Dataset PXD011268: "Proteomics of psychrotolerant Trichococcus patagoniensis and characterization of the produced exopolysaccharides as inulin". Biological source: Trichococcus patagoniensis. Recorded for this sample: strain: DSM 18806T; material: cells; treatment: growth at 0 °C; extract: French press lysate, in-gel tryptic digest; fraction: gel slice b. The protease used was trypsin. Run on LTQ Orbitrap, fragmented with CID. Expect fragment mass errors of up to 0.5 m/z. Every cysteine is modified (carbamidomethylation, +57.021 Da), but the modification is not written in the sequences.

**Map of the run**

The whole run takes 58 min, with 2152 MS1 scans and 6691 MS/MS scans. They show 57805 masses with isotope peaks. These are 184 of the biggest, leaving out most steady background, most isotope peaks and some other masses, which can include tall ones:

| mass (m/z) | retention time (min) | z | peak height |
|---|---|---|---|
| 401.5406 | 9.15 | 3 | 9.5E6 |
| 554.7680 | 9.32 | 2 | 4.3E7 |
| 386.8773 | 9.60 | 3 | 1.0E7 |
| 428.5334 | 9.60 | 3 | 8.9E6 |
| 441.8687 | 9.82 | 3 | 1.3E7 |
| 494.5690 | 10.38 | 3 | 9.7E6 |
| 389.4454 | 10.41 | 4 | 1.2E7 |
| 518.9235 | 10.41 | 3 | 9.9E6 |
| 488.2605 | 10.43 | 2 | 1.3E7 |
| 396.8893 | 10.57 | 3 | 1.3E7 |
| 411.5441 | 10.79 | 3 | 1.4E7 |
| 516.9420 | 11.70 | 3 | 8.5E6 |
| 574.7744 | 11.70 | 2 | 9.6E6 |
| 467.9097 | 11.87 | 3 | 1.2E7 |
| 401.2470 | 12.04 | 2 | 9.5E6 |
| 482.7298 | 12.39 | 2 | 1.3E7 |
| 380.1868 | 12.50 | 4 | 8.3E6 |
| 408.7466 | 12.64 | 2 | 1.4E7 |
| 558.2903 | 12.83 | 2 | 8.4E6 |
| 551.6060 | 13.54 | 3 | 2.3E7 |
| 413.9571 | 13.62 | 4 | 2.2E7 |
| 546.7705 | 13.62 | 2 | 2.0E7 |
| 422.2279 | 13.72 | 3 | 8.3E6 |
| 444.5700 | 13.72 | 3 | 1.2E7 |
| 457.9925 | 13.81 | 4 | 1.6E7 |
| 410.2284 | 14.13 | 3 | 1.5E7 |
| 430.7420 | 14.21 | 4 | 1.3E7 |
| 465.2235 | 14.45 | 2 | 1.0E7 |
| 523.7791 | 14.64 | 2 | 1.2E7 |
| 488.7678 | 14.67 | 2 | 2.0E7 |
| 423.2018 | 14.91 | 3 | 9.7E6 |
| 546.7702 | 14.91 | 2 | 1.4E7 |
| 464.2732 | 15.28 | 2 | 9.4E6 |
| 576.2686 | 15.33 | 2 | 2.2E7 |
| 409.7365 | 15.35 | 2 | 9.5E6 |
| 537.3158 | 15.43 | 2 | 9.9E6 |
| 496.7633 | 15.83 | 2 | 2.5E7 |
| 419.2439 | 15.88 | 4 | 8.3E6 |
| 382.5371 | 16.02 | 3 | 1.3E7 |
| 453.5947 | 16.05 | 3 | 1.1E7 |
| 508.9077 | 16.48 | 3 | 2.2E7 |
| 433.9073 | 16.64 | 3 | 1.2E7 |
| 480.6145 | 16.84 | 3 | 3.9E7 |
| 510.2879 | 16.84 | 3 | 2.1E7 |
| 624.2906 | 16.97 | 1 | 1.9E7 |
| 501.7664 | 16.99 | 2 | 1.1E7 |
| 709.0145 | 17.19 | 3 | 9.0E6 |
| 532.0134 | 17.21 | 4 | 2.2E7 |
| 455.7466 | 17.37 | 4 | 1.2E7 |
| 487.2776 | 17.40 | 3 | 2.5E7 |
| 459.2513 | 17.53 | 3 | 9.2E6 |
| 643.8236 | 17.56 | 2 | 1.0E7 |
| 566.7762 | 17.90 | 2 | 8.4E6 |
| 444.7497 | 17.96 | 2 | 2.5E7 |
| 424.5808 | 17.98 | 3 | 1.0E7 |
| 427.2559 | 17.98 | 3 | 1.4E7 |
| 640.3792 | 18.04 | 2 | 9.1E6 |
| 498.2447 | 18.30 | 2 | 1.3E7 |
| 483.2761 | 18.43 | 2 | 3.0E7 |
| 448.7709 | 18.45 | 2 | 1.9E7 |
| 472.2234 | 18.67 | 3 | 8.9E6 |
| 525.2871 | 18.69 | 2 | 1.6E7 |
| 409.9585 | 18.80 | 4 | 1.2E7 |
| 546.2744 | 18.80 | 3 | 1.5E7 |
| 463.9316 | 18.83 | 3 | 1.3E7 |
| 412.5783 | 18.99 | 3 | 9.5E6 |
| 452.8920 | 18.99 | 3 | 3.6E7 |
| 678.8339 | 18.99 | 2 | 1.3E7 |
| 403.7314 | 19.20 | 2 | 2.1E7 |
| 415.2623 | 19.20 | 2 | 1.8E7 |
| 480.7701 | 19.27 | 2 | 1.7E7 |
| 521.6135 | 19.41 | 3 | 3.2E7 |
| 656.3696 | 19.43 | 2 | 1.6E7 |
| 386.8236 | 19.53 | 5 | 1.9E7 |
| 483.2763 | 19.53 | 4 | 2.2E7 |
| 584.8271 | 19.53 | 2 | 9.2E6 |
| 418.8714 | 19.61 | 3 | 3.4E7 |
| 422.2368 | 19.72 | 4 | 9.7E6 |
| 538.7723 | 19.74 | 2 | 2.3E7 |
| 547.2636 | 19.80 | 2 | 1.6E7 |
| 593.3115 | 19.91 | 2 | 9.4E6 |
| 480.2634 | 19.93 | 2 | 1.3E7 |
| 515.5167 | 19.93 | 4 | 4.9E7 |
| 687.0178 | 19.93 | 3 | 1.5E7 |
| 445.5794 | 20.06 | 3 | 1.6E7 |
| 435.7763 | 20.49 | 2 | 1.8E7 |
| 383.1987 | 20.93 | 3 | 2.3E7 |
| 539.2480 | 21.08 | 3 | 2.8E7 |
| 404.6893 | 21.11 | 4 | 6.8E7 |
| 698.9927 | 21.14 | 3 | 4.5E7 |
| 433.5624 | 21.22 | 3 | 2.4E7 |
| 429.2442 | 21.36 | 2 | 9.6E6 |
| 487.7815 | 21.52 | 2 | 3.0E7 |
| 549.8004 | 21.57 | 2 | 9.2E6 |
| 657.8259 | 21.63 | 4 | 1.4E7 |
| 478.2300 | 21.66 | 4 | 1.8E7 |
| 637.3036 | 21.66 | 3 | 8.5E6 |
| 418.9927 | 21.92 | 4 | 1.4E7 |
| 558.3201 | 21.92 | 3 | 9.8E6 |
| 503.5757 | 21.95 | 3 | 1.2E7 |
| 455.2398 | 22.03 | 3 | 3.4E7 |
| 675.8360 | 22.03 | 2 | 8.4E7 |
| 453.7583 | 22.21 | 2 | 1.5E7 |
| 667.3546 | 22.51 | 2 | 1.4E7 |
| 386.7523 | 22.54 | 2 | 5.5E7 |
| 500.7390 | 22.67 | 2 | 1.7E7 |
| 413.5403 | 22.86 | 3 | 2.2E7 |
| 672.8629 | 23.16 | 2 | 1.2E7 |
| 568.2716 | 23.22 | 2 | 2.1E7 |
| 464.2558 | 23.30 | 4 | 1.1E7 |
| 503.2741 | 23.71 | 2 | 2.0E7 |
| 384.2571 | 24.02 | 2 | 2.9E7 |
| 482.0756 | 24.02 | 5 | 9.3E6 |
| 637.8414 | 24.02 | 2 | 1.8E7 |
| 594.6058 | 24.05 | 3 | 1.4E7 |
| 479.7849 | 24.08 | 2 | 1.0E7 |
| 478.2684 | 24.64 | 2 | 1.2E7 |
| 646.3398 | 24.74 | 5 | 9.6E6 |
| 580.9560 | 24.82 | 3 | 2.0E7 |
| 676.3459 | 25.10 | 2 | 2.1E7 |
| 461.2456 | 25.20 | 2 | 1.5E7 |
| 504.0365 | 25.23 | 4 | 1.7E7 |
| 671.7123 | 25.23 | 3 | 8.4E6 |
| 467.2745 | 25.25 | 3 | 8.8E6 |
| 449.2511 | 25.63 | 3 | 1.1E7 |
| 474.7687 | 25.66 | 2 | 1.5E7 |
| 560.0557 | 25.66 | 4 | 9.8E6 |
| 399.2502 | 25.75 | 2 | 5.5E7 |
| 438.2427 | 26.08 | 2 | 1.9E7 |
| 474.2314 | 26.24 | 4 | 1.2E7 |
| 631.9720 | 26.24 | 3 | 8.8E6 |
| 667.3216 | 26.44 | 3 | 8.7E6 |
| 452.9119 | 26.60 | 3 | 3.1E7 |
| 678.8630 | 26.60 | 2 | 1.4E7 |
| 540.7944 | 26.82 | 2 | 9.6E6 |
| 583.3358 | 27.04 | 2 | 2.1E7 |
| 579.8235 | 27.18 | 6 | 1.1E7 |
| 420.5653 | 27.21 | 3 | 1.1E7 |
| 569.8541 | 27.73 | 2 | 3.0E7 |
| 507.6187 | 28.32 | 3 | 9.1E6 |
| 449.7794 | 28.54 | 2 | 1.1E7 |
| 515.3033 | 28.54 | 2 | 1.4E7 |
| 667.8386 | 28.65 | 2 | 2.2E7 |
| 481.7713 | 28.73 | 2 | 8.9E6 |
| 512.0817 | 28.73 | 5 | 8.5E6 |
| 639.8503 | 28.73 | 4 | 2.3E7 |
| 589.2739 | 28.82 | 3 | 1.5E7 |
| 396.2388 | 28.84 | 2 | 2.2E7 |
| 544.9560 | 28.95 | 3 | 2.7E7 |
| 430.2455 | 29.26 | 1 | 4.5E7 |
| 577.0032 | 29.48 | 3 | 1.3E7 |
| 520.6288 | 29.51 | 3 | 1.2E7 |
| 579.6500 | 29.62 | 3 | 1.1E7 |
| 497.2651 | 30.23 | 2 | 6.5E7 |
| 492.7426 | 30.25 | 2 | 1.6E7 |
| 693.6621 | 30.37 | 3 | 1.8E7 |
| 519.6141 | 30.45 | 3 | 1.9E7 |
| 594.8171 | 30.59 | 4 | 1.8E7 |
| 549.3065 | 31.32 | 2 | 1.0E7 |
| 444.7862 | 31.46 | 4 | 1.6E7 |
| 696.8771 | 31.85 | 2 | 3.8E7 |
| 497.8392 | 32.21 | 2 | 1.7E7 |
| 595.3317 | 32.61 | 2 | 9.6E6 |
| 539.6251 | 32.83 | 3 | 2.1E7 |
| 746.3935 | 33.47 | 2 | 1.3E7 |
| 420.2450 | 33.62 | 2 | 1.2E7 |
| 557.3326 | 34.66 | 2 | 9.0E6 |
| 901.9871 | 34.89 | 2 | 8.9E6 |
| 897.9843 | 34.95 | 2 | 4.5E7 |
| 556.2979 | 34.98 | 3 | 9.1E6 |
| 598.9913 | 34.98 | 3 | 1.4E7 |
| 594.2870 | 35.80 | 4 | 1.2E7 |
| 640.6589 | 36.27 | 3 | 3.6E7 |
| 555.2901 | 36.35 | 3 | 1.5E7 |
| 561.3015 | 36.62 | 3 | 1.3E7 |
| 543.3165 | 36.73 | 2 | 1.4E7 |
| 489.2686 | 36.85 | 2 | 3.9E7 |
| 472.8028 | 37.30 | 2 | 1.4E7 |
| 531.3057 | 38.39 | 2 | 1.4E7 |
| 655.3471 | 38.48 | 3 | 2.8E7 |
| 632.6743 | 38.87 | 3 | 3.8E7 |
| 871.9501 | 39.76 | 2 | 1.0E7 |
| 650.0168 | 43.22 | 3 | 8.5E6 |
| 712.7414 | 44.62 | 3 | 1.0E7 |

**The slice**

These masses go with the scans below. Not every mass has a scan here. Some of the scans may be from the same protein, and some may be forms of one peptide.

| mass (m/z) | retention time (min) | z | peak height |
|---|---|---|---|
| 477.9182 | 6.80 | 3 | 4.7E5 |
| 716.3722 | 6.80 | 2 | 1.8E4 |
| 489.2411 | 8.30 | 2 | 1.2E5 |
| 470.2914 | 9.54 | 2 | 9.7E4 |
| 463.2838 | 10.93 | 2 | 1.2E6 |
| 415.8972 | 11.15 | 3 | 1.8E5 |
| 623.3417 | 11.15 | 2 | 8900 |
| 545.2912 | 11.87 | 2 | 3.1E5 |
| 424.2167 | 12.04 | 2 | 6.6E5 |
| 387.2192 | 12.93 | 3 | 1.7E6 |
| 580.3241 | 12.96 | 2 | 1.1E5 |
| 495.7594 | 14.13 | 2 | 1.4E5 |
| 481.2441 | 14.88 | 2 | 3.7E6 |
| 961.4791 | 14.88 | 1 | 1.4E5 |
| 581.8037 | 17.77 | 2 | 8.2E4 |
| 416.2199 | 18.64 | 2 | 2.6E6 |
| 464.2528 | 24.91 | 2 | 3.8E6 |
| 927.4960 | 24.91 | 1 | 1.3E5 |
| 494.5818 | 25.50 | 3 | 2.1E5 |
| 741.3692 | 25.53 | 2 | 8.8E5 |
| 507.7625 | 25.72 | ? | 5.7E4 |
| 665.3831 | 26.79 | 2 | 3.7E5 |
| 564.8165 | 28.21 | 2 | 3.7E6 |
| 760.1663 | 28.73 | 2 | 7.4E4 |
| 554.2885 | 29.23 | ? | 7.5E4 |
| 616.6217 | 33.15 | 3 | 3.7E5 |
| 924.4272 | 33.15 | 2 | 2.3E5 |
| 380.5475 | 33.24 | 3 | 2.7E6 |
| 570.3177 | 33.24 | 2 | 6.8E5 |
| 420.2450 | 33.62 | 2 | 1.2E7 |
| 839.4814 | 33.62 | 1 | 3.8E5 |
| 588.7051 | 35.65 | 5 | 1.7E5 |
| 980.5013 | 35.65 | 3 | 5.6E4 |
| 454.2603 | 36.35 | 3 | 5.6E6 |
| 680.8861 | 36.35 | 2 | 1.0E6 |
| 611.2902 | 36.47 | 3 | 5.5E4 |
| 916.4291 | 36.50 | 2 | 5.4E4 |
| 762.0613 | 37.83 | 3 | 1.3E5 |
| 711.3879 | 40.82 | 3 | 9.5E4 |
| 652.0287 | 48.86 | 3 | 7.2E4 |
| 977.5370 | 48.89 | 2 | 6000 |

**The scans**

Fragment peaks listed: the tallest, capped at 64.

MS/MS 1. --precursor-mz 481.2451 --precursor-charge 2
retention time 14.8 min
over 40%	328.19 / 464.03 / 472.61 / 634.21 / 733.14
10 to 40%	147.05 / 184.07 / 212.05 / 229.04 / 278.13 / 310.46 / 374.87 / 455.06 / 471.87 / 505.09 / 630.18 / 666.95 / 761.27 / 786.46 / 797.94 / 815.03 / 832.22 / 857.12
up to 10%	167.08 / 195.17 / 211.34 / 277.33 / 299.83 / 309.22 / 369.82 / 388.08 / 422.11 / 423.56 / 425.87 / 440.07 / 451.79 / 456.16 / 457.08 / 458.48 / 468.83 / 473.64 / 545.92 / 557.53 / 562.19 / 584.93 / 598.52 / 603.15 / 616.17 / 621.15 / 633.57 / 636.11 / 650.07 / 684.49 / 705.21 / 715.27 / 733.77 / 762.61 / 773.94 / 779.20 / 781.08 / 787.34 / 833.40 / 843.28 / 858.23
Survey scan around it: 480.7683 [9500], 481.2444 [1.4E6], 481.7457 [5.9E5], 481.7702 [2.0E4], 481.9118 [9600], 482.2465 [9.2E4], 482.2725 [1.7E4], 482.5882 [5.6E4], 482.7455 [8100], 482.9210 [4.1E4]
Peptide candidates:
#1 NNVEQVMK | firm
From: 23S rRNA m(5)U-1939 methyltransferase (C8U37_10689, A0A2T5IMB5)
Fragment annotation:
- y1, 147.05
- b2-NH3, 212.05
- b2, 229.04
- y2, 278.13
- b3, 328.19
- b4-NH3, 440.07
- b4, 457.08
- precursor-H2O²⁺, 472.61
- y4, 505.09
- y5-H2O, 616.17
- y5, 634.21
- b6, 684.49
- y6-H2O, 715.27
- y6, 733.14

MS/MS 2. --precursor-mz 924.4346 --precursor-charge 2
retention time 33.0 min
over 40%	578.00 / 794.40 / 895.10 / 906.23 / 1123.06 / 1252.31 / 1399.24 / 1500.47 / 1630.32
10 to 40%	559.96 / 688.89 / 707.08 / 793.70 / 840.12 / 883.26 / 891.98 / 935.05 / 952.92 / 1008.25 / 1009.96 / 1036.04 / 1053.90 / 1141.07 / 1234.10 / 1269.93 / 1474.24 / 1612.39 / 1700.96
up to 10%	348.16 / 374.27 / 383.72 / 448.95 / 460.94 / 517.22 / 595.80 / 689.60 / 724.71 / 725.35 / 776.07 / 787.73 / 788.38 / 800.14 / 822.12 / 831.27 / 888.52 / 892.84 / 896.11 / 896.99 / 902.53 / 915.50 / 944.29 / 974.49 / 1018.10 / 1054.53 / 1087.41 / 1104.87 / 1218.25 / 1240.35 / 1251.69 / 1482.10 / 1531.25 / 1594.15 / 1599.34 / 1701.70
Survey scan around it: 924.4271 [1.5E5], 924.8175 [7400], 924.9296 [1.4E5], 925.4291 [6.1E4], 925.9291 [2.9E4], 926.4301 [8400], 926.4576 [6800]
Peptide candidates:
#1 M(+15.99)TVTFEDLTSEGM(+15.99)GVAK | firm
From: 23S rRNA m(5)U-1939 methyltransferase (C8U37_10689, A0A2T5IMB5)
Fragment annotation:
- b3, 348.16
- b4, 448.95
- y6-H2O, 559.96
- y6, 578.00
- y7, 707.08
- y8-H2O, 776.07
- y8, 794.40
- y15²⁺, 800.14
- b7-H2O, 822.12
- b7, 840.12
- y9, 895.10
- y9 iso1, 896.11
- b8-H2O, 935.05
- y10, 1008.25
- y11, 1123.06
- b10, 1141.07
- y12, 1252.31
- y13, 1399.24
- b13, 1474.24
- y14, 1500.47
- b14, 1531.25
- y15, 1599.34
- b15-H2O, 1612.39
- b15, 1630.32
- b16, 1701.70

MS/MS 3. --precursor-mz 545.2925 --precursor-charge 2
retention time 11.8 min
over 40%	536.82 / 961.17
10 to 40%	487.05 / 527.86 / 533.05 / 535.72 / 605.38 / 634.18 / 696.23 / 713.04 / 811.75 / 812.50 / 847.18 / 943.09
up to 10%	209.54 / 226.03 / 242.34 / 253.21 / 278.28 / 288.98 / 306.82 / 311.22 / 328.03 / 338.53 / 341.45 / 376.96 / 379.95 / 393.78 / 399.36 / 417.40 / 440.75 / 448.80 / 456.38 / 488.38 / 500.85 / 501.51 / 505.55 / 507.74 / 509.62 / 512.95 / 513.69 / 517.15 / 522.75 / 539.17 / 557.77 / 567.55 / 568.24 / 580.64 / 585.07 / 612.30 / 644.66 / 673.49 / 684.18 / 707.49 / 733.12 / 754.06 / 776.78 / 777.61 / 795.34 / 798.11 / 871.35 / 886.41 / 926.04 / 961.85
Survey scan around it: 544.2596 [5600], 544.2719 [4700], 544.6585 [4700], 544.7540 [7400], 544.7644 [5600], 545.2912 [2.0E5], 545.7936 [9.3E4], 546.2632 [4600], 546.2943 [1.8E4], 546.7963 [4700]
Compared with scan 1, this peptide measures about 128.09 Da heavier. Shared peaks include that scan's y5 and y6. Moved by the same mass: that scan's b4 to 585.07 (b5 here), b6 to 812.50 (b7 here).
Peptide candidates:
#1 KNNVEQVMK | firm
From: 23S rRNA m(5)U-1939 methyltransferase (C8U37_10689, A0A2T5IMB5)
Fragment annotation:
- b2-NH3, 226.03
- y3, 376.96
- y4-H2O, 487.05
- b5, 585.07
- y5, 634.18
- b6-NH3, 696.23
- b6, 713.04
- y6, 733.12
- b7, 812.50
- y7, 847.18
- b8, 943.09
- y8, 961.17

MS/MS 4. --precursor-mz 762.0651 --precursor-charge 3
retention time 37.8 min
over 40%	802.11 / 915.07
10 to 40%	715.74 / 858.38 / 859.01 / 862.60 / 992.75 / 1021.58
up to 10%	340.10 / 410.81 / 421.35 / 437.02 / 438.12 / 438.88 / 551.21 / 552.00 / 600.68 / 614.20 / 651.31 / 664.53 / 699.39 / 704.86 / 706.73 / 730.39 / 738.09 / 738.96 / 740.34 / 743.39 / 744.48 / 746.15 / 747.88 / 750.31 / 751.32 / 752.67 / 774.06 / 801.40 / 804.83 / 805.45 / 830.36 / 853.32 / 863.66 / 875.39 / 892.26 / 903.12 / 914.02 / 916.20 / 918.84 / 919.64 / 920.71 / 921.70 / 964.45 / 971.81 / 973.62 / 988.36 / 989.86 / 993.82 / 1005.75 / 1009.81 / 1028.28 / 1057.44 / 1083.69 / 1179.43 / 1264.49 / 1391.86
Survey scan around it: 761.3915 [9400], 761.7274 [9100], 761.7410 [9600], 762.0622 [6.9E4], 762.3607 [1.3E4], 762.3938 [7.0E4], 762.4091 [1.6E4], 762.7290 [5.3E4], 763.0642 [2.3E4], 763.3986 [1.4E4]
Peptide candidates:
#1 QNNVILGDETIVLHGEDVYR | firm
From: 23S rRNA m(5)U-1939 methyltransferase (C8U37_10689, A0A2T5IMB5)
Fragment annotation:
- b3-NH3, 340.10
- b5-H2O, 551.21
- y11²⁺, 651.31
- y12²⁺, 715.74
- y14²⁺, 802.11
- y7, 875.39
- y16²⁺, 915.07
- y17²⁺, 964.45
- y8, 988.36
- y18²⁺, 1021.58

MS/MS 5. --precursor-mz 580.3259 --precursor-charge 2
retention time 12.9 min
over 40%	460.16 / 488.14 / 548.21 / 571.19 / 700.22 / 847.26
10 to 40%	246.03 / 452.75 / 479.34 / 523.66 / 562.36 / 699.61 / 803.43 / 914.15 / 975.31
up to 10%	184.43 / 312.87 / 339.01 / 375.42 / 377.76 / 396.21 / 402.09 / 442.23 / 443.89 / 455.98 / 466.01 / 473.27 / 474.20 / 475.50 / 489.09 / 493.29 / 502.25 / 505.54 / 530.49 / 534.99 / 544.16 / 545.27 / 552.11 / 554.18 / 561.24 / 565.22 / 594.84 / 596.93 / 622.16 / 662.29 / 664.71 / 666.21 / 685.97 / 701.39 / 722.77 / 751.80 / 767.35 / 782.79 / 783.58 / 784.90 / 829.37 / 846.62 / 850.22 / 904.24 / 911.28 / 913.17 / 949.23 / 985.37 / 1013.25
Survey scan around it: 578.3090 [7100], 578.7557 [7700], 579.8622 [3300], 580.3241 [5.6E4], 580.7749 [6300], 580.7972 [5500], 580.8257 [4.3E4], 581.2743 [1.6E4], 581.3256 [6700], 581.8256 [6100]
Peptide candidates:
#1 IAKM(+15.99)PEVEVK | firm
From: 23S rRNA m(5)U-1939 methyltransferase (C8U37_10689, A0A2T5IMB5)
Fragment annotation:
- y2, 246.03
- b4, 460.16
- y4, 474.20
- y8-H2O²⁺, 479.34
- y8²⁺, 488.14
- y9²⁺, 523.66
- precursor-H2O²⁺, 571.19
- y6, 700.22
- y6 iso1, 701.39
- b7-H2O, 767.35
- y7, 847.26
- y8, 975.31
- a9, 985.37
- b9, 1013.25

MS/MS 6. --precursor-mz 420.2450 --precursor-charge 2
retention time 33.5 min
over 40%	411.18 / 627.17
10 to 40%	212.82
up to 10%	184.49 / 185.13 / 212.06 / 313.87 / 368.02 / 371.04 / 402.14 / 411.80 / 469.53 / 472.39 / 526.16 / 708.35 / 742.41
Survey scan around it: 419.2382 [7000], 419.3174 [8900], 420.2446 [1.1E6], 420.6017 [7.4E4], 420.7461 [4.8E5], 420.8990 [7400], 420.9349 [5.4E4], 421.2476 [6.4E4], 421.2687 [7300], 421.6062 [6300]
Peptide candidates:
#1 LVTGFFR | good
From: 23S rRNA m(5)U-1939 methyltransferase (C8U37_10689, A0A2T5IMB5)
Fragment annotation:
- a2, 185.13
- b2, 212.82
- b4, 371.04
- precursor-H2O²⁺, 411.18
- y4, 526.16
- y5, 627.17
- y6-H2O, 708.35

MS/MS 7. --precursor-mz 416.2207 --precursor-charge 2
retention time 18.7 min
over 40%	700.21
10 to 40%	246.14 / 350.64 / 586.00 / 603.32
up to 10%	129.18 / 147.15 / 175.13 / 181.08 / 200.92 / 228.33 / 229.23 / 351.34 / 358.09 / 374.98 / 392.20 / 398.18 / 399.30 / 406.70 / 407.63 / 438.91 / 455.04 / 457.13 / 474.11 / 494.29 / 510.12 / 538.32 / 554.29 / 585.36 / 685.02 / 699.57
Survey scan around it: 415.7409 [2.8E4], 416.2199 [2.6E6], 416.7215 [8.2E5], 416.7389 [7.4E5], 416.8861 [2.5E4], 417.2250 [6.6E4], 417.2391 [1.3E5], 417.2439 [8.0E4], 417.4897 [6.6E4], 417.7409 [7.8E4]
Relative to scan 5, this peptide measures about 328.21 Da lighter. Recurring here: scan 5's y2, y4 and y6. Shifted by that mass: that scan's b9 to 685.02 (b6 here).
Peptide candidates:
#1 MPEVEVK | firm
From: 23S rRNA m(5)U-1939 methyltransferase (C8U37_10689, A0A2T5IMB5)
Fragment annotation:
- a2, 200.92
- y2, 246.14
- y6²⁺, 350.64
- y4, 474.11
- y5-H2O, 585.36
- b5, 586.00
- y5, 603.32
- b6, 685.02
- y6, 700.21

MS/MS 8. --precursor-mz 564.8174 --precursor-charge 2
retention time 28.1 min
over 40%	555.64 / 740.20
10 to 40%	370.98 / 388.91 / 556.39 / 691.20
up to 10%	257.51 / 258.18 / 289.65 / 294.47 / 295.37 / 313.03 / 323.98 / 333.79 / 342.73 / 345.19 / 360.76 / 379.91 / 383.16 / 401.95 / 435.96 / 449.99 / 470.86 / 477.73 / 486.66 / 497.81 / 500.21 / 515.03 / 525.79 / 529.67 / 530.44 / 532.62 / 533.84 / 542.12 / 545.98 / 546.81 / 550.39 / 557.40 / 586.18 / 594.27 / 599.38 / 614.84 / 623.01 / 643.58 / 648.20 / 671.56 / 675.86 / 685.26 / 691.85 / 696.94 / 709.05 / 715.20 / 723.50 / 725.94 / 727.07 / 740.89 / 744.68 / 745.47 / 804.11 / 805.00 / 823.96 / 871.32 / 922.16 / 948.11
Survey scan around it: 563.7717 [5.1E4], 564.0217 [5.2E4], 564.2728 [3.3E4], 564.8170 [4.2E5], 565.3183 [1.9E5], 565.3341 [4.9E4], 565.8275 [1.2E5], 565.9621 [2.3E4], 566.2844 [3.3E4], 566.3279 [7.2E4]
Peptide candidates:
#1 VGTMPLQNLR | firm
From: 23S rRNA m(5)U-1939 methyltransferase (C8U37_10689, A0A2T5IMB5)
Fragment annotation:
- b4-H2O, 370.98
- b4, 388.91
- y8-H2O²⁺, 477.73
- y8²⁺, 486.66
- precursor-H2O²⁺, 555.64
- b6, 599.38
- y6, 740.20
- y7, 871.32

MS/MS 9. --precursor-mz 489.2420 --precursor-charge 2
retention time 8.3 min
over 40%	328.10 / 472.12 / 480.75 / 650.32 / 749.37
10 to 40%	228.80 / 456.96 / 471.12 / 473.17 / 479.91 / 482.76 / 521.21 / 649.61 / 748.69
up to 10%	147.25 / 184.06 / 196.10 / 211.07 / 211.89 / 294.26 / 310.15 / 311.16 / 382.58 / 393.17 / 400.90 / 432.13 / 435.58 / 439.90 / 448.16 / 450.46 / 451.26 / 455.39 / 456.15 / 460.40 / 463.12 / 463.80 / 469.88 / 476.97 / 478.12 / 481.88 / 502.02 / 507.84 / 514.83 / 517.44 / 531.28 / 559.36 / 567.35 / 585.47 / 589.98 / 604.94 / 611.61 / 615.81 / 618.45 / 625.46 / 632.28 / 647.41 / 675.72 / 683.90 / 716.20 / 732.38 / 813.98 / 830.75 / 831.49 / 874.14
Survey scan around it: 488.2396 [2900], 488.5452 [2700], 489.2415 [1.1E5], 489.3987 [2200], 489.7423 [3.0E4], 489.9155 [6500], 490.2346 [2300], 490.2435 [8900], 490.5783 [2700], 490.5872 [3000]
Against scan 1, this peptide measures about 15.99 Da heavier. Shared peaks include scan 1's b2, b3, b4 and y1. Moved by the same mass: that scan's y2 to 294.26, y4 to 521.21, y5 to 650.32, y6 to 749.37.
Peptide candidates:
#1 NNVEQVM(+15.99)K | firm
From: 23S rRNA m(5)U-1939 methyltransferase (C8U37_10689, A0A2T5IMB5)
Fragment annotation:
- y1, 147.25
- b2-H2O, 211.07
- b2-NH3, 211.89
- b2, 228.80
- y2, 294.26
- b3-H2O, 310.15
- b3-NH3, 311.16
- b3, 328.10
- y3, 393.17
- b4, 456.96
- y4, 521.21
- b5-H2O, 567.35
- b5, 585.47
- y5-H2O, 632.28
- y5, 650.32
- y6-NH3, 732.38
- y6, 749.37
- b7, 831.49

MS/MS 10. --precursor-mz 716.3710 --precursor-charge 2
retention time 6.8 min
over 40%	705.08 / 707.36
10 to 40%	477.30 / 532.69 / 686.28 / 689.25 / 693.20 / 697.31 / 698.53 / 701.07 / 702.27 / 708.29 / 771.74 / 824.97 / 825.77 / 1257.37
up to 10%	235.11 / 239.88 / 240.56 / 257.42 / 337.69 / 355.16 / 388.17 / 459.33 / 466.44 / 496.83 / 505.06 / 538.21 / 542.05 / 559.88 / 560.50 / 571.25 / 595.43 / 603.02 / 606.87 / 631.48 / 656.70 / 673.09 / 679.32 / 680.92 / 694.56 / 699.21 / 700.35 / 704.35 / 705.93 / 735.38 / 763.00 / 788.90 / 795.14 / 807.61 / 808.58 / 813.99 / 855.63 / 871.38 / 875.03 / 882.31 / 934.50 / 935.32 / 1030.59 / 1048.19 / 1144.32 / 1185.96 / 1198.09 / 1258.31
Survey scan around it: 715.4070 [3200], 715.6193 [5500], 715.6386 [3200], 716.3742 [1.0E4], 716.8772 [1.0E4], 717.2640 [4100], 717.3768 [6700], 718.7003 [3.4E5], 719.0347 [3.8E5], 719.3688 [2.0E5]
Peptide candidates:
#1 AYDEKKHTGNIR | firm
From: 23S rRNA m(5)U-1939 methyltransferase (C8U37_10689, A0A2T5IMB5)
Fragment annotation:
- b2, 235.11
- y4, 459.33
- y8²⁺, 477.30
- y9-H2O²⁺, 532.69
- y9²⁺, 542.05
- y5, 560.50
- y6-H2O, 679.32
- y11²⁺, 680.92
- y6, 697.31
- precursor-H2O²⁺, 707.36
- b6, 735.38
- b9, 1030.59
- b10, 1144.32
- b11, 1257.37
- b11 iso1, 1258.31

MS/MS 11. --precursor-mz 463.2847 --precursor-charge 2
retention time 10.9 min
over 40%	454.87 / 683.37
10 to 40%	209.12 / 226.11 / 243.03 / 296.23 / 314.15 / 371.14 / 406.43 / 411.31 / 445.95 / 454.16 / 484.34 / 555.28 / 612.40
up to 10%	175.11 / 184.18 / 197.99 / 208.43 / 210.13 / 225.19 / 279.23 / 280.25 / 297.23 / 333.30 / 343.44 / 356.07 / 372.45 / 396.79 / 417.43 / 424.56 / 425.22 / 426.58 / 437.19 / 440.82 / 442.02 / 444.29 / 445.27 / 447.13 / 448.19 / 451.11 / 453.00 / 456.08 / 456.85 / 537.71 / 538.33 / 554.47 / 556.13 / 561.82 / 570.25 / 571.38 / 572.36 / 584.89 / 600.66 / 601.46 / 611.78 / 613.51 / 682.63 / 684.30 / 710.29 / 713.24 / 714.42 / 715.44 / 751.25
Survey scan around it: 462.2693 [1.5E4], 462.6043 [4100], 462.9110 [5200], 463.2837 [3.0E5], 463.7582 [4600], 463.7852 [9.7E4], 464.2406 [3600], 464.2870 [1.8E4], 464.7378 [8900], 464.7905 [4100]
Peptide candidates:
#1 NKAQIPVR | firm
From: 23S rRNA m(5)U-1939 methyltransferase (C8U37_10689, A0A2T5IMB5)
Fragment annotation:
- y1, 175.11
- b2-H2O, 225.19
- b2-NH3, 226.11
- b2, 243.03
- b3-H2O, 296.23
- b3, 314.15
- y3, 371.14
- y7²⁺, 406.43
- b4-NH3, 425.22
- precursor-H2O²⁺, 454.16
- y4, 484.34
- b5-NH3, 538.33
- b5, 555.28
- b5 iso1, 556.13
- y5, 612.40
- y5 iso1, 613.51
- y6, 683.37
- y6 iso1, 684.30
- b7, 751.25

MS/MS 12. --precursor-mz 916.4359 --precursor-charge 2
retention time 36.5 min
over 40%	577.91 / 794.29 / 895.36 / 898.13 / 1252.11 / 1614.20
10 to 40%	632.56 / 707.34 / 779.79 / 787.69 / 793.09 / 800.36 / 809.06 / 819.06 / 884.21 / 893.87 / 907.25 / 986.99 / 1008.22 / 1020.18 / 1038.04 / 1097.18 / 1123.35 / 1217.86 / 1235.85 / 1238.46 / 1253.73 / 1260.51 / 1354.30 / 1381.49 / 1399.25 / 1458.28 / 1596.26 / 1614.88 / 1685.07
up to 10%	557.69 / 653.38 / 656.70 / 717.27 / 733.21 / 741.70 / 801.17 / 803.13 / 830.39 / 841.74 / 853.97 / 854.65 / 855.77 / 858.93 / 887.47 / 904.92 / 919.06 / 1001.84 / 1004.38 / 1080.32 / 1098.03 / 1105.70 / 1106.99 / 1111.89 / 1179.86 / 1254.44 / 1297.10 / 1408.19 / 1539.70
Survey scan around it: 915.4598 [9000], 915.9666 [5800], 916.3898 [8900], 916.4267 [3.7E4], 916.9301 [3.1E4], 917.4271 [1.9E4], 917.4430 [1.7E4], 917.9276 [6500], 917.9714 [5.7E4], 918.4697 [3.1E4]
Against scan 2, the neutral mass is about 16.00 Da lighter. Recurring here: that scan's y6, y8, y9, y10, y11, y12, y13 and y15²⁺. Moved by the same mass: scan 2's b13 to 1458.28.
Peptide candidates:
#1 MTVTFEDLTSEGM(+15.99)GVAK | firm
From: 23S rRNA m(5)U-1939 methyltransferase (C8U37_10689, A0A2T5IMB5)
Fragment annotation:
- y6, 577.91
- y8, 794.29
- y15²⁺, 800.36
- y16-H2O²⁺, 841.74
- y9, 895.36
- precursor-H2O²⁺, 907.25
- b8-H2O, 919.06
- y10, 1008.22
- b9-H2O, 1020.18
- b9, 1038.04
- y11, 1123.35
- y12, 1252.11
- b11, 1254.44
- y13, 1399.25
- b13, 1458.28
- b15-H2O, 1596.26

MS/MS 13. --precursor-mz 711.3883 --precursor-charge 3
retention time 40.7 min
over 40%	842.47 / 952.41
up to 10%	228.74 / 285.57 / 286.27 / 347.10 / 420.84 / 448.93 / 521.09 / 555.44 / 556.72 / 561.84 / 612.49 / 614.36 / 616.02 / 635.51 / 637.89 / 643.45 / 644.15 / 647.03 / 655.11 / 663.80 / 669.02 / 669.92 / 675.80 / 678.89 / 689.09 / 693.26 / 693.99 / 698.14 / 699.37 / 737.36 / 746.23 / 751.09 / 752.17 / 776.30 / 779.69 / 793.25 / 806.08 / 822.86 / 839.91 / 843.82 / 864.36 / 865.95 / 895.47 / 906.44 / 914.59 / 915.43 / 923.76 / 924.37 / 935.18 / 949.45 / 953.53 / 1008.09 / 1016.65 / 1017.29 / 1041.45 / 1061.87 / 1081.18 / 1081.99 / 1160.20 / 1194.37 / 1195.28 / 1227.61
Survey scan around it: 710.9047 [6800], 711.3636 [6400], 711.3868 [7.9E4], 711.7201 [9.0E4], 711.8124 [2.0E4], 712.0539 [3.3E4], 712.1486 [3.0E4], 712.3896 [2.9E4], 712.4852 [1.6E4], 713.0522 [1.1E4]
Peptide candidates:
#1 VEGYPLFVADGLPGERATIK | good
From: 23S rRNA m(5)U-1939 methyltransferase (C8U37_10689, A0A2T5IMB5)
Fragment annotation:
- b4, 448.93
- y10²⁺, 521.09
- y12²⁺, 614.36
- y13²⁺, 663.80
- y14²⁺, 737.36
- y16²⁺, 842.47
- y17²⁺, 923.76
- y18²⁺, 952.41
- y19²⁺, 1016.65
- y10, 1041.45
- y12, 1227.61

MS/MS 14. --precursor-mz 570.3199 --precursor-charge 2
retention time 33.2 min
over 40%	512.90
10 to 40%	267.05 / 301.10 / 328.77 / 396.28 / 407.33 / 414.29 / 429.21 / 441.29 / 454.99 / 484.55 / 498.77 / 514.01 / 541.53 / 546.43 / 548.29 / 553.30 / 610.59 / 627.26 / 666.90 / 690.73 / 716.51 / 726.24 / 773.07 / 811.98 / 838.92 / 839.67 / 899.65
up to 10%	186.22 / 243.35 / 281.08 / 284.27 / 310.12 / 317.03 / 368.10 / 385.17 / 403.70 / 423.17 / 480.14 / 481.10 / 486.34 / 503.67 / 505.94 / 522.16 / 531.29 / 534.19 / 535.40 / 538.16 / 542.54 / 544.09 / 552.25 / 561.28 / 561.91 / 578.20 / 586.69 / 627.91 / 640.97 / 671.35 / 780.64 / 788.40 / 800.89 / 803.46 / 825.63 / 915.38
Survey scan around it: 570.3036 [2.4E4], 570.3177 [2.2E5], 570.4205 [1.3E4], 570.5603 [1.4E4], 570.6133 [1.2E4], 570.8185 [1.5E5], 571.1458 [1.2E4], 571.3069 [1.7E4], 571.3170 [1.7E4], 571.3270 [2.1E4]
Peptide candidates:
#1 DGKLVTGFFR | firm
From: 23S rRNA m(5)U-1939 methyltransferase (C8U37_10689, A0A2T5IMB5)
Fragment annotation:
- b3-NH3, 284.27
- b3, 301.10
- b4-H2O, 396.28
- b4, 414.29
- y8²⁺, 484.55
- y9²⁺, 512.90
- precursor-H2O²⁺, 561.28
- y5, 627.26
- b7, 671.35
- y6, 726.24
- y7, 839.67

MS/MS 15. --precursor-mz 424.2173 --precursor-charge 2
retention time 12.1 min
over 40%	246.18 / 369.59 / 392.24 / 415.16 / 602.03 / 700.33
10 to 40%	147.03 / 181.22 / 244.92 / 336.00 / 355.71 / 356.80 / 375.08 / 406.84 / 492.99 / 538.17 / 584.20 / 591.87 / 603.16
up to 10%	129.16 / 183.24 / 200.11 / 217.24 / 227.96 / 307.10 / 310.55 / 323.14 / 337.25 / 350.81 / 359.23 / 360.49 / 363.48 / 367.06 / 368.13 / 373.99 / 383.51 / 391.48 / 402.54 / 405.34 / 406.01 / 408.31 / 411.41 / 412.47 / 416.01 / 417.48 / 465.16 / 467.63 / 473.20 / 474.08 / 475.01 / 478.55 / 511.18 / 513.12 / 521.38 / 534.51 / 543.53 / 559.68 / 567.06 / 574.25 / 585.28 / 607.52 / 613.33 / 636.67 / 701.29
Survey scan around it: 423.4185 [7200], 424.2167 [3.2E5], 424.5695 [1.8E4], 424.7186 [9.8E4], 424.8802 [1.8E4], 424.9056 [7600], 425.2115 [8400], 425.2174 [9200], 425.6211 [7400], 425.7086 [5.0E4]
Compared with scan 7, the neutral mass is about 15.99 Da heavier. Recurring here: scan 7's y2, y5 and y6. Shifted by that mass: that scan's b5 to 602.03.
Peptide candidates:
#1 M(+15.99)PEVEVK | firm
From: 23S rRNA m(5)U-1939 methyltransferase (C8U37_10689, A0A2T5IMB5)
Fragment annotation:
- y1, 147.03
- b2, 244.92
- y2, 246.18
- b3, 373.99
- y3, 375.08
- precursor-H2O²⁺, 415.16
- b4, 473.20
- b5-H2O, 584.20
- b5, 602.03
- y5, 603.16
- y6, 700.33

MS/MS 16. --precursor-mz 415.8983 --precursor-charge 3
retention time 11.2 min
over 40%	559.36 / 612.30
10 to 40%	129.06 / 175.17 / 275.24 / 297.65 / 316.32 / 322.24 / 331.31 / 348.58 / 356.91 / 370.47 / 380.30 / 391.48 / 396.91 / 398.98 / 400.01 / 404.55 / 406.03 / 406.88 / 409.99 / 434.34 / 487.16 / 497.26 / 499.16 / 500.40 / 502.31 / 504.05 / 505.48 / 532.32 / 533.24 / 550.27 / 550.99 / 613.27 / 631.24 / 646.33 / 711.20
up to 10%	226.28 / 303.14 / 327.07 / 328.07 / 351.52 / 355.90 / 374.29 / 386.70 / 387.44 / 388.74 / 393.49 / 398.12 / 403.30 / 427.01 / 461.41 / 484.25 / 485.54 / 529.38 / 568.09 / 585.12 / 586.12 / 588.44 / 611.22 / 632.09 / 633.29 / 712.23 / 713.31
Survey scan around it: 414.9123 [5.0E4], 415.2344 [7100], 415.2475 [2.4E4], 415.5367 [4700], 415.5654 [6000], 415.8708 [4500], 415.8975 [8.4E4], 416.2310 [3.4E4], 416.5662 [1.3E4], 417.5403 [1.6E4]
Compared with scan 3, this peptide measures about 156.10 Da heavier. The peaks in common include that scan's b5 and b6. Shifted by that mass: that scan's y3 to 533.24 (y4 here).
Peptide candidates:
#1 KNNVEQVMKR | firm
From: 23S rRNA m(5)U-1939 methyltransferase (C8U37_10689, A0A2T5IMB5)
Fragment annotation:
- y1, 175.17
- y2, 303.14
- y5²⁺, 331.31
- b7²⁺, 406.88
- precursor-H2O³⁺, 409.99
- y3, 434.34
- y8²⁺, 502.31
- y4, 533.24
- y9²⁺, 559.36
- b5, 585.12
- b6, 713.31

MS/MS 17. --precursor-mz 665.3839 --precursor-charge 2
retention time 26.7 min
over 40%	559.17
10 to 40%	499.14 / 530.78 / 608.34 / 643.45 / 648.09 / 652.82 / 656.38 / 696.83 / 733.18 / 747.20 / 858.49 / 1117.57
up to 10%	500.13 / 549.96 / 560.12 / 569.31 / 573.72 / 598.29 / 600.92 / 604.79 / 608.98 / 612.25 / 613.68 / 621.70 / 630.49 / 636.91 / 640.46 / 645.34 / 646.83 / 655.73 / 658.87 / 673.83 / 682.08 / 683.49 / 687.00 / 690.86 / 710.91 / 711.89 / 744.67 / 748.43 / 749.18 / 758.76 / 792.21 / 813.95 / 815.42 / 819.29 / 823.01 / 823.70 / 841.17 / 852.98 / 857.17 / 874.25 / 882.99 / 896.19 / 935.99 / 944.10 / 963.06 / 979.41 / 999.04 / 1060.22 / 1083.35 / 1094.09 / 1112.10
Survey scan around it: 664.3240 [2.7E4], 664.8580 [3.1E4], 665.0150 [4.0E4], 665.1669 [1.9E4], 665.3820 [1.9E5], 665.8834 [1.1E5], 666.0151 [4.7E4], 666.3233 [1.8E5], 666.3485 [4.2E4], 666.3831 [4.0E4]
Peptide candidates:
#1 IVGPGNQYVALAK | good
From: Histidinol dehydrogenase (hisD, A0A2T5IDB5)
Fragment annotation:
- y10²⁺, 530.78
- y11²⁺, 559.17
- precursor-H2O²⁺, 656.38
- y11, 1117.57

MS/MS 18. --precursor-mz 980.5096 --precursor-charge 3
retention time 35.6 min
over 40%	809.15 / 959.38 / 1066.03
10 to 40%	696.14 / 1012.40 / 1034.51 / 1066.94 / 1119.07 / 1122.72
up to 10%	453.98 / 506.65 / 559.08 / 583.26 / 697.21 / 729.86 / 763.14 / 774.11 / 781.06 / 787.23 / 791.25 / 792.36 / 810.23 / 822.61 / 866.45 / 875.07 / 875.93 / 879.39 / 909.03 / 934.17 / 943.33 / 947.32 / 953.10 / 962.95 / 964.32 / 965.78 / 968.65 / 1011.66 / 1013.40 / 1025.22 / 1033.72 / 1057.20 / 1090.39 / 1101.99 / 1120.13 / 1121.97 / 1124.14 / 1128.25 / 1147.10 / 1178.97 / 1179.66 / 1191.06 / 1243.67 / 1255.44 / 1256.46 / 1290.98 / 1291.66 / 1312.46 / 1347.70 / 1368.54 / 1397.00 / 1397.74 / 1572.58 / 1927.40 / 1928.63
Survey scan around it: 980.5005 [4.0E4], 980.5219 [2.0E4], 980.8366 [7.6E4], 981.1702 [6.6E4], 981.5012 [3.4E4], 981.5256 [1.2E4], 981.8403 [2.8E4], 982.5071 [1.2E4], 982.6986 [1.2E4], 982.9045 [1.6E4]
Peptide candidates:
#1 TNTHELIPM(+15.99)ENFQIQDPKIDEAIVK | firm
From: 23S rRNA m(5)U-1939 methyltransferase (C8U37_10689, A0A2T5IMB5)
Fragment annotation:
- b4, 453.98
- y9²⁺, 506.65
- b6, 696.14
- b6 iso1, 697.21
- y7, 787.23
- b7-H2O, 791.25
- b7, 809.15
- b7 iso1, 810.23
- y22³⁺, 875.07
- b16²⁺, 964.32
- y9, 1012.40
- y9 iso1, 1013.40
- a9, 1025.22
- y18²⁺, 1066.03
- y19²⁺, 1122.72
- y20²⁺, 1178.97
- b20²⁺, 1191.06
- y21²⁺, 1243.67
- b22²⁺, 1290.98
- b23²⁺, 1347.70
- y12, 1368.54

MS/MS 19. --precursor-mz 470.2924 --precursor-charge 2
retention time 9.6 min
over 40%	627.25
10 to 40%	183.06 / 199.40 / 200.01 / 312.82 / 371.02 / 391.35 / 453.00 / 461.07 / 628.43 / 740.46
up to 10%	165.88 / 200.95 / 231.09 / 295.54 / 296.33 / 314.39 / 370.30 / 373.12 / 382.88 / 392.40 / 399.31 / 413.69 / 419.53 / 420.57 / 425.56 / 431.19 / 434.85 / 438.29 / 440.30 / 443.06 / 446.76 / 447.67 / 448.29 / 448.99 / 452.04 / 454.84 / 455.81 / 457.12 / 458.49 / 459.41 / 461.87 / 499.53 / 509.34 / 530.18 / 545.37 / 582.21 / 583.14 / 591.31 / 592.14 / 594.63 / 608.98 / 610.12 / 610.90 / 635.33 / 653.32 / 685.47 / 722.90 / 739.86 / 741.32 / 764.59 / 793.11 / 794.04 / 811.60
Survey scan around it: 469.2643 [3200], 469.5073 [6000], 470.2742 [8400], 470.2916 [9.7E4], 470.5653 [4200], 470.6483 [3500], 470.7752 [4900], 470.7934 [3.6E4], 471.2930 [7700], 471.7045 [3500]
Peptide candidates:
#1 AQIPVRQK | firm
From: 23S rRNA m(5)U-1939 methyltransferase (C8U37_10689, A0A2T5IMB5)
Fragment annotation:
- b2-NH3, 183.06
- b2, 200.01
- y6²⁺, 371.02
- y3, 431.19
- precursor-H2O²⁺, 461.07
- b5, 509.34
- y4, 530.18
- y5, 627.25
- y5 iso1, 628.43
- y6, 740.46
- y6 iso1, 741.32

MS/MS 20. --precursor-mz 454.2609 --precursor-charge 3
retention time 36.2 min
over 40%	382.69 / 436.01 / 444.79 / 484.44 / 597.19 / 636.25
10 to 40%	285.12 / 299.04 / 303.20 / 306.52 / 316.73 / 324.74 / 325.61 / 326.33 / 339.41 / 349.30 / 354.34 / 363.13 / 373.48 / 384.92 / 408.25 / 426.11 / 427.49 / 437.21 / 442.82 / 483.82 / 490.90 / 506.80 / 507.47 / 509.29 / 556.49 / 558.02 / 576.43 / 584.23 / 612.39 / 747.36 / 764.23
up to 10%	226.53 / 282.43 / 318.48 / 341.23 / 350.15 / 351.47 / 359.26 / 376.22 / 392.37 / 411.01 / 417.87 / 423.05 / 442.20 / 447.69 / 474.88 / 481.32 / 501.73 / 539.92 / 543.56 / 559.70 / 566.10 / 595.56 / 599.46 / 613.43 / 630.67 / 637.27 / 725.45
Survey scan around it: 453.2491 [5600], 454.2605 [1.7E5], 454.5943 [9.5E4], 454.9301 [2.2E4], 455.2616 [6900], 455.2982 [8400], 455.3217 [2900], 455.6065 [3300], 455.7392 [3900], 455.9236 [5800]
Peptide candidates:
#1 VRDILQEFNVK | firm
From: 23S rRNA m(5)U-1939 methyltransferase (C8U37_10689, A0A2T5IMB5)
Fragment annotation:
- b5²⁺, 299.04
- y5²⁺, 318.48
- b6²⁺, 363.13
- y6²⁺, 382.69
- b5, 597.19
- y5, 636.25
- y5 iso1, 637.27
- y6, 764.23

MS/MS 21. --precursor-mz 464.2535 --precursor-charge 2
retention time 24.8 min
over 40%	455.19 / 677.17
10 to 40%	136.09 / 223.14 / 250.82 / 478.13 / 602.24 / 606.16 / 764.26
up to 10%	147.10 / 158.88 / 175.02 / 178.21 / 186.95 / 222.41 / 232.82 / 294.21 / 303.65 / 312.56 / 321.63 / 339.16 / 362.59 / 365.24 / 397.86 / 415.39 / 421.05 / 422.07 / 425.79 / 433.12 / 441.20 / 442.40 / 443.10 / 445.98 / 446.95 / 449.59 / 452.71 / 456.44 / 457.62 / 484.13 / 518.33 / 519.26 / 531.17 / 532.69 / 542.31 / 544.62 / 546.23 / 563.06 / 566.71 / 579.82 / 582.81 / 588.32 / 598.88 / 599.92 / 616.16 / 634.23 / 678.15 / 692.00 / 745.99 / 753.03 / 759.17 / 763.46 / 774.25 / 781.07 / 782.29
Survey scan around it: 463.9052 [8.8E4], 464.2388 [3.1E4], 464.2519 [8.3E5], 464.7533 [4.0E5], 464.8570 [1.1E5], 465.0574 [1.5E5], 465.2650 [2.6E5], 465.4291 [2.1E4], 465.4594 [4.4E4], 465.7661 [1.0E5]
Peptide candidates:
#1 YSAQLAFK | firm
From: 23S rRNA m(5)U-1939 methyltransferase (C8U37_10689, A0A2T5IMB5)
Fragment annotation:
- y1, 147.10
- a2, 223.14
- b2-H2O, 232.82
- b2, 250.82
- y5²⁺, 303.65
- y3, 365.24
- a4, 422.07
- b4-NH3, 433.12
- precursor-H2O²⁺, 455.19
- y4, 478.13
- b5, 563.06
- y5, 606.16
- b6-H2O, 616.16
- b6, 634.23
- y6, 677.17
- y6 iso1, 678.15
- y7, 764.26
- b7, 781.07

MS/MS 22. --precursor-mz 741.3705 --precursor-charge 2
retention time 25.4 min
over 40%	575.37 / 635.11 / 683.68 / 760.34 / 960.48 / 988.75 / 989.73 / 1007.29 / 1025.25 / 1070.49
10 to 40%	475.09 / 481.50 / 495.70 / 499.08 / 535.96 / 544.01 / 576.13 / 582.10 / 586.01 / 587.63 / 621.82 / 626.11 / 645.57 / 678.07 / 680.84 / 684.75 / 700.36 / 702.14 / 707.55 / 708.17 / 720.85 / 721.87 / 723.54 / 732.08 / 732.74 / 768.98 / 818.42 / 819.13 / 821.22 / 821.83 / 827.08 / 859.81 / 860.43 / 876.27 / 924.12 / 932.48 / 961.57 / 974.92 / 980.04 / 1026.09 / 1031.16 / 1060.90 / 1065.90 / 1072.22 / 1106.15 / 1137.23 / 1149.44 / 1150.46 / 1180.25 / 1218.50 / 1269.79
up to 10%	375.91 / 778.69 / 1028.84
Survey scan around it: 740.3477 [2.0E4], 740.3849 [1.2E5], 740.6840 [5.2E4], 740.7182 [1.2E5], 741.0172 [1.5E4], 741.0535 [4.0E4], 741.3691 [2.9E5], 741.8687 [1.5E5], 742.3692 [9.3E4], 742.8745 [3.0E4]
Peptide candidates:
#1 IVYVSCNPATMAR | good
From: 23S rRNA m(5)U-1939 methyltransferase (C8U37_10689, A0A2T5IMB5)
Fragment annotation:
- b3, 375.91
- b4, 475.09
- b5-H2O, 544.01
- y11²⁺, 635.11
- precursor-H2O²⁺, 732.08
- y7, 760.34
- b7-NH3, 819.13
- y9, 1007.29
- y10, 1106.15
- b11-H2O, 1218.50

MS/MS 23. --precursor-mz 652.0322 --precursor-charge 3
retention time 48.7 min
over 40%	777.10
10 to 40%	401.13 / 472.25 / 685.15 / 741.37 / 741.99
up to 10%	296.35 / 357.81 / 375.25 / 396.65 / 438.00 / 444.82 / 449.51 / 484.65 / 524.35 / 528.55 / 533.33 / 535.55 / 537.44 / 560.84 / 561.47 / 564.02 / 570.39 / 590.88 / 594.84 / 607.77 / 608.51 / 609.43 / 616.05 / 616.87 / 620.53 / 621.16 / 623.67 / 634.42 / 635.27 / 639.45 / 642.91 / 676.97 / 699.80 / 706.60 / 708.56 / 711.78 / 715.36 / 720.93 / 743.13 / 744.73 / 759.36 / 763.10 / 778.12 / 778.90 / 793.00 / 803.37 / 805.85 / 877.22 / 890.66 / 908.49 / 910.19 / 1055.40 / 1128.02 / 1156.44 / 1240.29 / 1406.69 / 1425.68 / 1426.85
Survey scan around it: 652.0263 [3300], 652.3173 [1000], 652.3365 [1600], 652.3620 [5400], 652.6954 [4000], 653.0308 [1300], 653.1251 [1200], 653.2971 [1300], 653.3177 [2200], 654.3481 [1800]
Peptide candidates:
#1 KGLEPAFIEAALEIAPER | firm
From: 23S rRNA m(5)U-1939 methyltransferase (C8U37_10689, A0A2T5IMB5)
Fragment annotation:
- y3, 401.13
- y4, 472.25
- b12²⁺, 620.53
- b13²⁺, 685.15
- b14²⁺, 741.99
- b15²⁺, 777.10
- b17²⁺, 890.66

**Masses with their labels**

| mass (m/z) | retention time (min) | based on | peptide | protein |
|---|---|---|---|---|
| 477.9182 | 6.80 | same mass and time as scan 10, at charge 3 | AYDEKKHTGNIR | 23S rRNA m(5)U-1939 methyltransferase (A0A2T5IMB5) |
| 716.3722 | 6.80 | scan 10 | AYDEKKHTGNIR | 23S rRNA m(5)U-1939 methyltransferase (A0A2T5IMB5) |
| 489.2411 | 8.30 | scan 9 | NNVEQVM(+15.99)K | 23S rRNA m(5)U-1939 methyltransferase (A0A2T5IMB5) |
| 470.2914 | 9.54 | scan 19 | AQIPVRQK | 23S rRNA m(5)U-1939 methyltransferase (A0A2T5IMB5) |
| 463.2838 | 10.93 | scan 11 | NKAQIPVR | 23S rRNA m(5)U-1939 methyltransferase (A0A2T5IMB5) |
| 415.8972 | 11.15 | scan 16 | KNNVEQVMKR | 23S rRNA m(5)U-1939 methyltransferase (A0A2T5IMB5) |
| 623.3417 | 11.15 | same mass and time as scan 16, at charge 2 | KNNVEQVMKR | 23S rRNA m(5)U-1939 methyltransferase (A0A2T5IMB5) |
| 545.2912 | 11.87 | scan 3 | KNNVEQVMK | 23S rRNA m(5)U-1939 methyltransferase (A0A2T5IMB5) |
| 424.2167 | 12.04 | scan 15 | M(+15.99)PEVEVK | 23S rRNA m(5)U-1939 methyltransferase (A0A2T5IMB5) |
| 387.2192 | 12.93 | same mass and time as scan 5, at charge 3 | IAKM(+15.99)PEVEVK | 23S rRNA m(5)U-1939 methyltransferase (A0A2T5IMB5) |
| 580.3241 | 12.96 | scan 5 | IAKM(+15.99)PEVEVK | 23S rRNA m(5)U-1939 methyltransferase (A0A2T5IMB5) |
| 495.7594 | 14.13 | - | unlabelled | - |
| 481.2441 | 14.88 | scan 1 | NNVEQVMK | 23S rRNA m(5)U-1939 methyltransferase (A0A2T5IMB5) |
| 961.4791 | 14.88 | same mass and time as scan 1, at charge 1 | NNVEQVMK | 23S rRNA m(5)U-1939 methyltransferase (A0A2T5IMB5) |
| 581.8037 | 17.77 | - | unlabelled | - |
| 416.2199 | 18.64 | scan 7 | MPEVEVK | 23S rRNA m(5)U-1939 methyltransferase (A0A2T5IMB5) |
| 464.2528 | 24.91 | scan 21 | YSAQLAFK | 23S rRNA m(5)U-1939 methyltransferase (A0A2T5IMB5) |
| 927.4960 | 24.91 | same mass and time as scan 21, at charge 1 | YSAQLAFK | 23S rRNA m(5)U-1939 methyltransferase (A0A2T5IMB5) |
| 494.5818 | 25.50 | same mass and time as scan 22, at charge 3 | IVYVSCNPATMAR | 23S rRNA m(5)U-1939 methyltransferase (A0A2T5IMB5) |
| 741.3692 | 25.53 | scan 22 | IVYVSCNPATMAR | 23S rRNA m(5)U-1939 methyltransferase (A0A2T5IMB5) |
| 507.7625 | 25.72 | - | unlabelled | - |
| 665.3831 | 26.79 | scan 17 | IVGPGNQYVALAK | hisD |
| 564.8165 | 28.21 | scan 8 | VGTMPLQNLR | 23S rRNA m(5)U-1939 methyltransferase (A0A2T5IMB5) |
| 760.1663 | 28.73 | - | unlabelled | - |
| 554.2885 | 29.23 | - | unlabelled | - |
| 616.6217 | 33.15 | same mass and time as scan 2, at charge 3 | M(+15.99)TVTFEDLTSEGM(+15.99)GVAK | 23S rRNA m(5)U-1939 methyltransferase (A0A2T5IMB5) |
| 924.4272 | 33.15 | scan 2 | M(+15.99)TVTFEDLTSEGM(+15.99)GVAK | 23S rRNA m(5)U-1939 methyltransferase (A0A2T5IMB5) |
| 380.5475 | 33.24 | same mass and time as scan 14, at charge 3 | DGKLVTGFFR | 23S rRNA m(5)U-1939 methyltransferase (A0A2T5IMB5) |
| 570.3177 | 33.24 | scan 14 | DGKLVTGFFR | 23S rRNA m(5)U-1939 methyltransferase (A0A2T5IMB5) |
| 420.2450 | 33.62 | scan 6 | LVTGFFR | 23S rRNA m(5)U-1939 methyltransferase (A0A2T5IMB5) |
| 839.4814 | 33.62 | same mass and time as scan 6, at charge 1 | LVTGFFR | 23S rRNA m(5)U-1939 methyltransferase (A0A2T5IMB5) |
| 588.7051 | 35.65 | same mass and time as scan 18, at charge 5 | TNTHELIPM(+15.99)ENFQIQDPKIDEAIVK | 23S rRNA m(5)U-1939 methyltransferase (A0A2T5IMB5) |
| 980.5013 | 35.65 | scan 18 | TNTHELIPM(+15.99)ENFQIQDPKIDEAIVK | 23S rRNA m(5)U-1939 methyltransferase (A0A2T5IMB5) |
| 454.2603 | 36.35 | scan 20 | VRDILQEFNVK | 23S rRNA m(5)U-1939 methyltransferase (A0A2T5IMB5) |
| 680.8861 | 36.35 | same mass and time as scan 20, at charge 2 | VRDILQEFNVK | 23S rRNA m(5)U-1939 methyltransferase (A0A2T5IMB5) |
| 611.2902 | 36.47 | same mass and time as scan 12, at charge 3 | MTVTFEDLTSEGM(+15.99)GVAK | 23S rRNA m(5)U-1939 methyltransferase (A0A2T5IMB5) |
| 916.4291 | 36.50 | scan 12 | MTVTFEDLTSEGM(+15.99)GVAK | 23S rRNA m(5)U-1939 methyltransferase (A0A2T5IMB5) |
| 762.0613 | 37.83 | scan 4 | QNNVILGDETIVLHGEDVYR | 23S rRNA m(5)U-1939 methyltransferase (A0A2T5IMB5) |
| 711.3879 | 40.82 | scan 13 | VEGYPLFVADGLPGERATIK | 23S rRNA m(5)U-1939 methyltransferase (A0A2T5IMB5) |
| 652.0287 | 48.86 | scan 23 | KGLEPAFIEAALEIAPER | 23S rRNA m(5)U-1939 methyltransferase (A0A2T5IMB5) |
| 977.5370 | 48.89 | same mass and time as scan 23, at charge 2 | KGLEPAFIEAALEIAPER | 23S rRNA m(5)U-1939 methyltransferase (A0A2T5IMB5) |

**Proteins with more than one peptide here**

- Scans 1, 2, 3, 4, 5, 6, 7, 8, 9, 10, 11, 12, 13, 14, 15, 16, 18, 19, 20, 21, 22 and 23: 19 peptides of 23S rRNA m(5)U-1939 methyltransferase (C8U37_10689, A0A2T5IMB5). These scans cover residues 16-52, 86-123, 136-203, 255-274 and 393-423 of its 460 residues.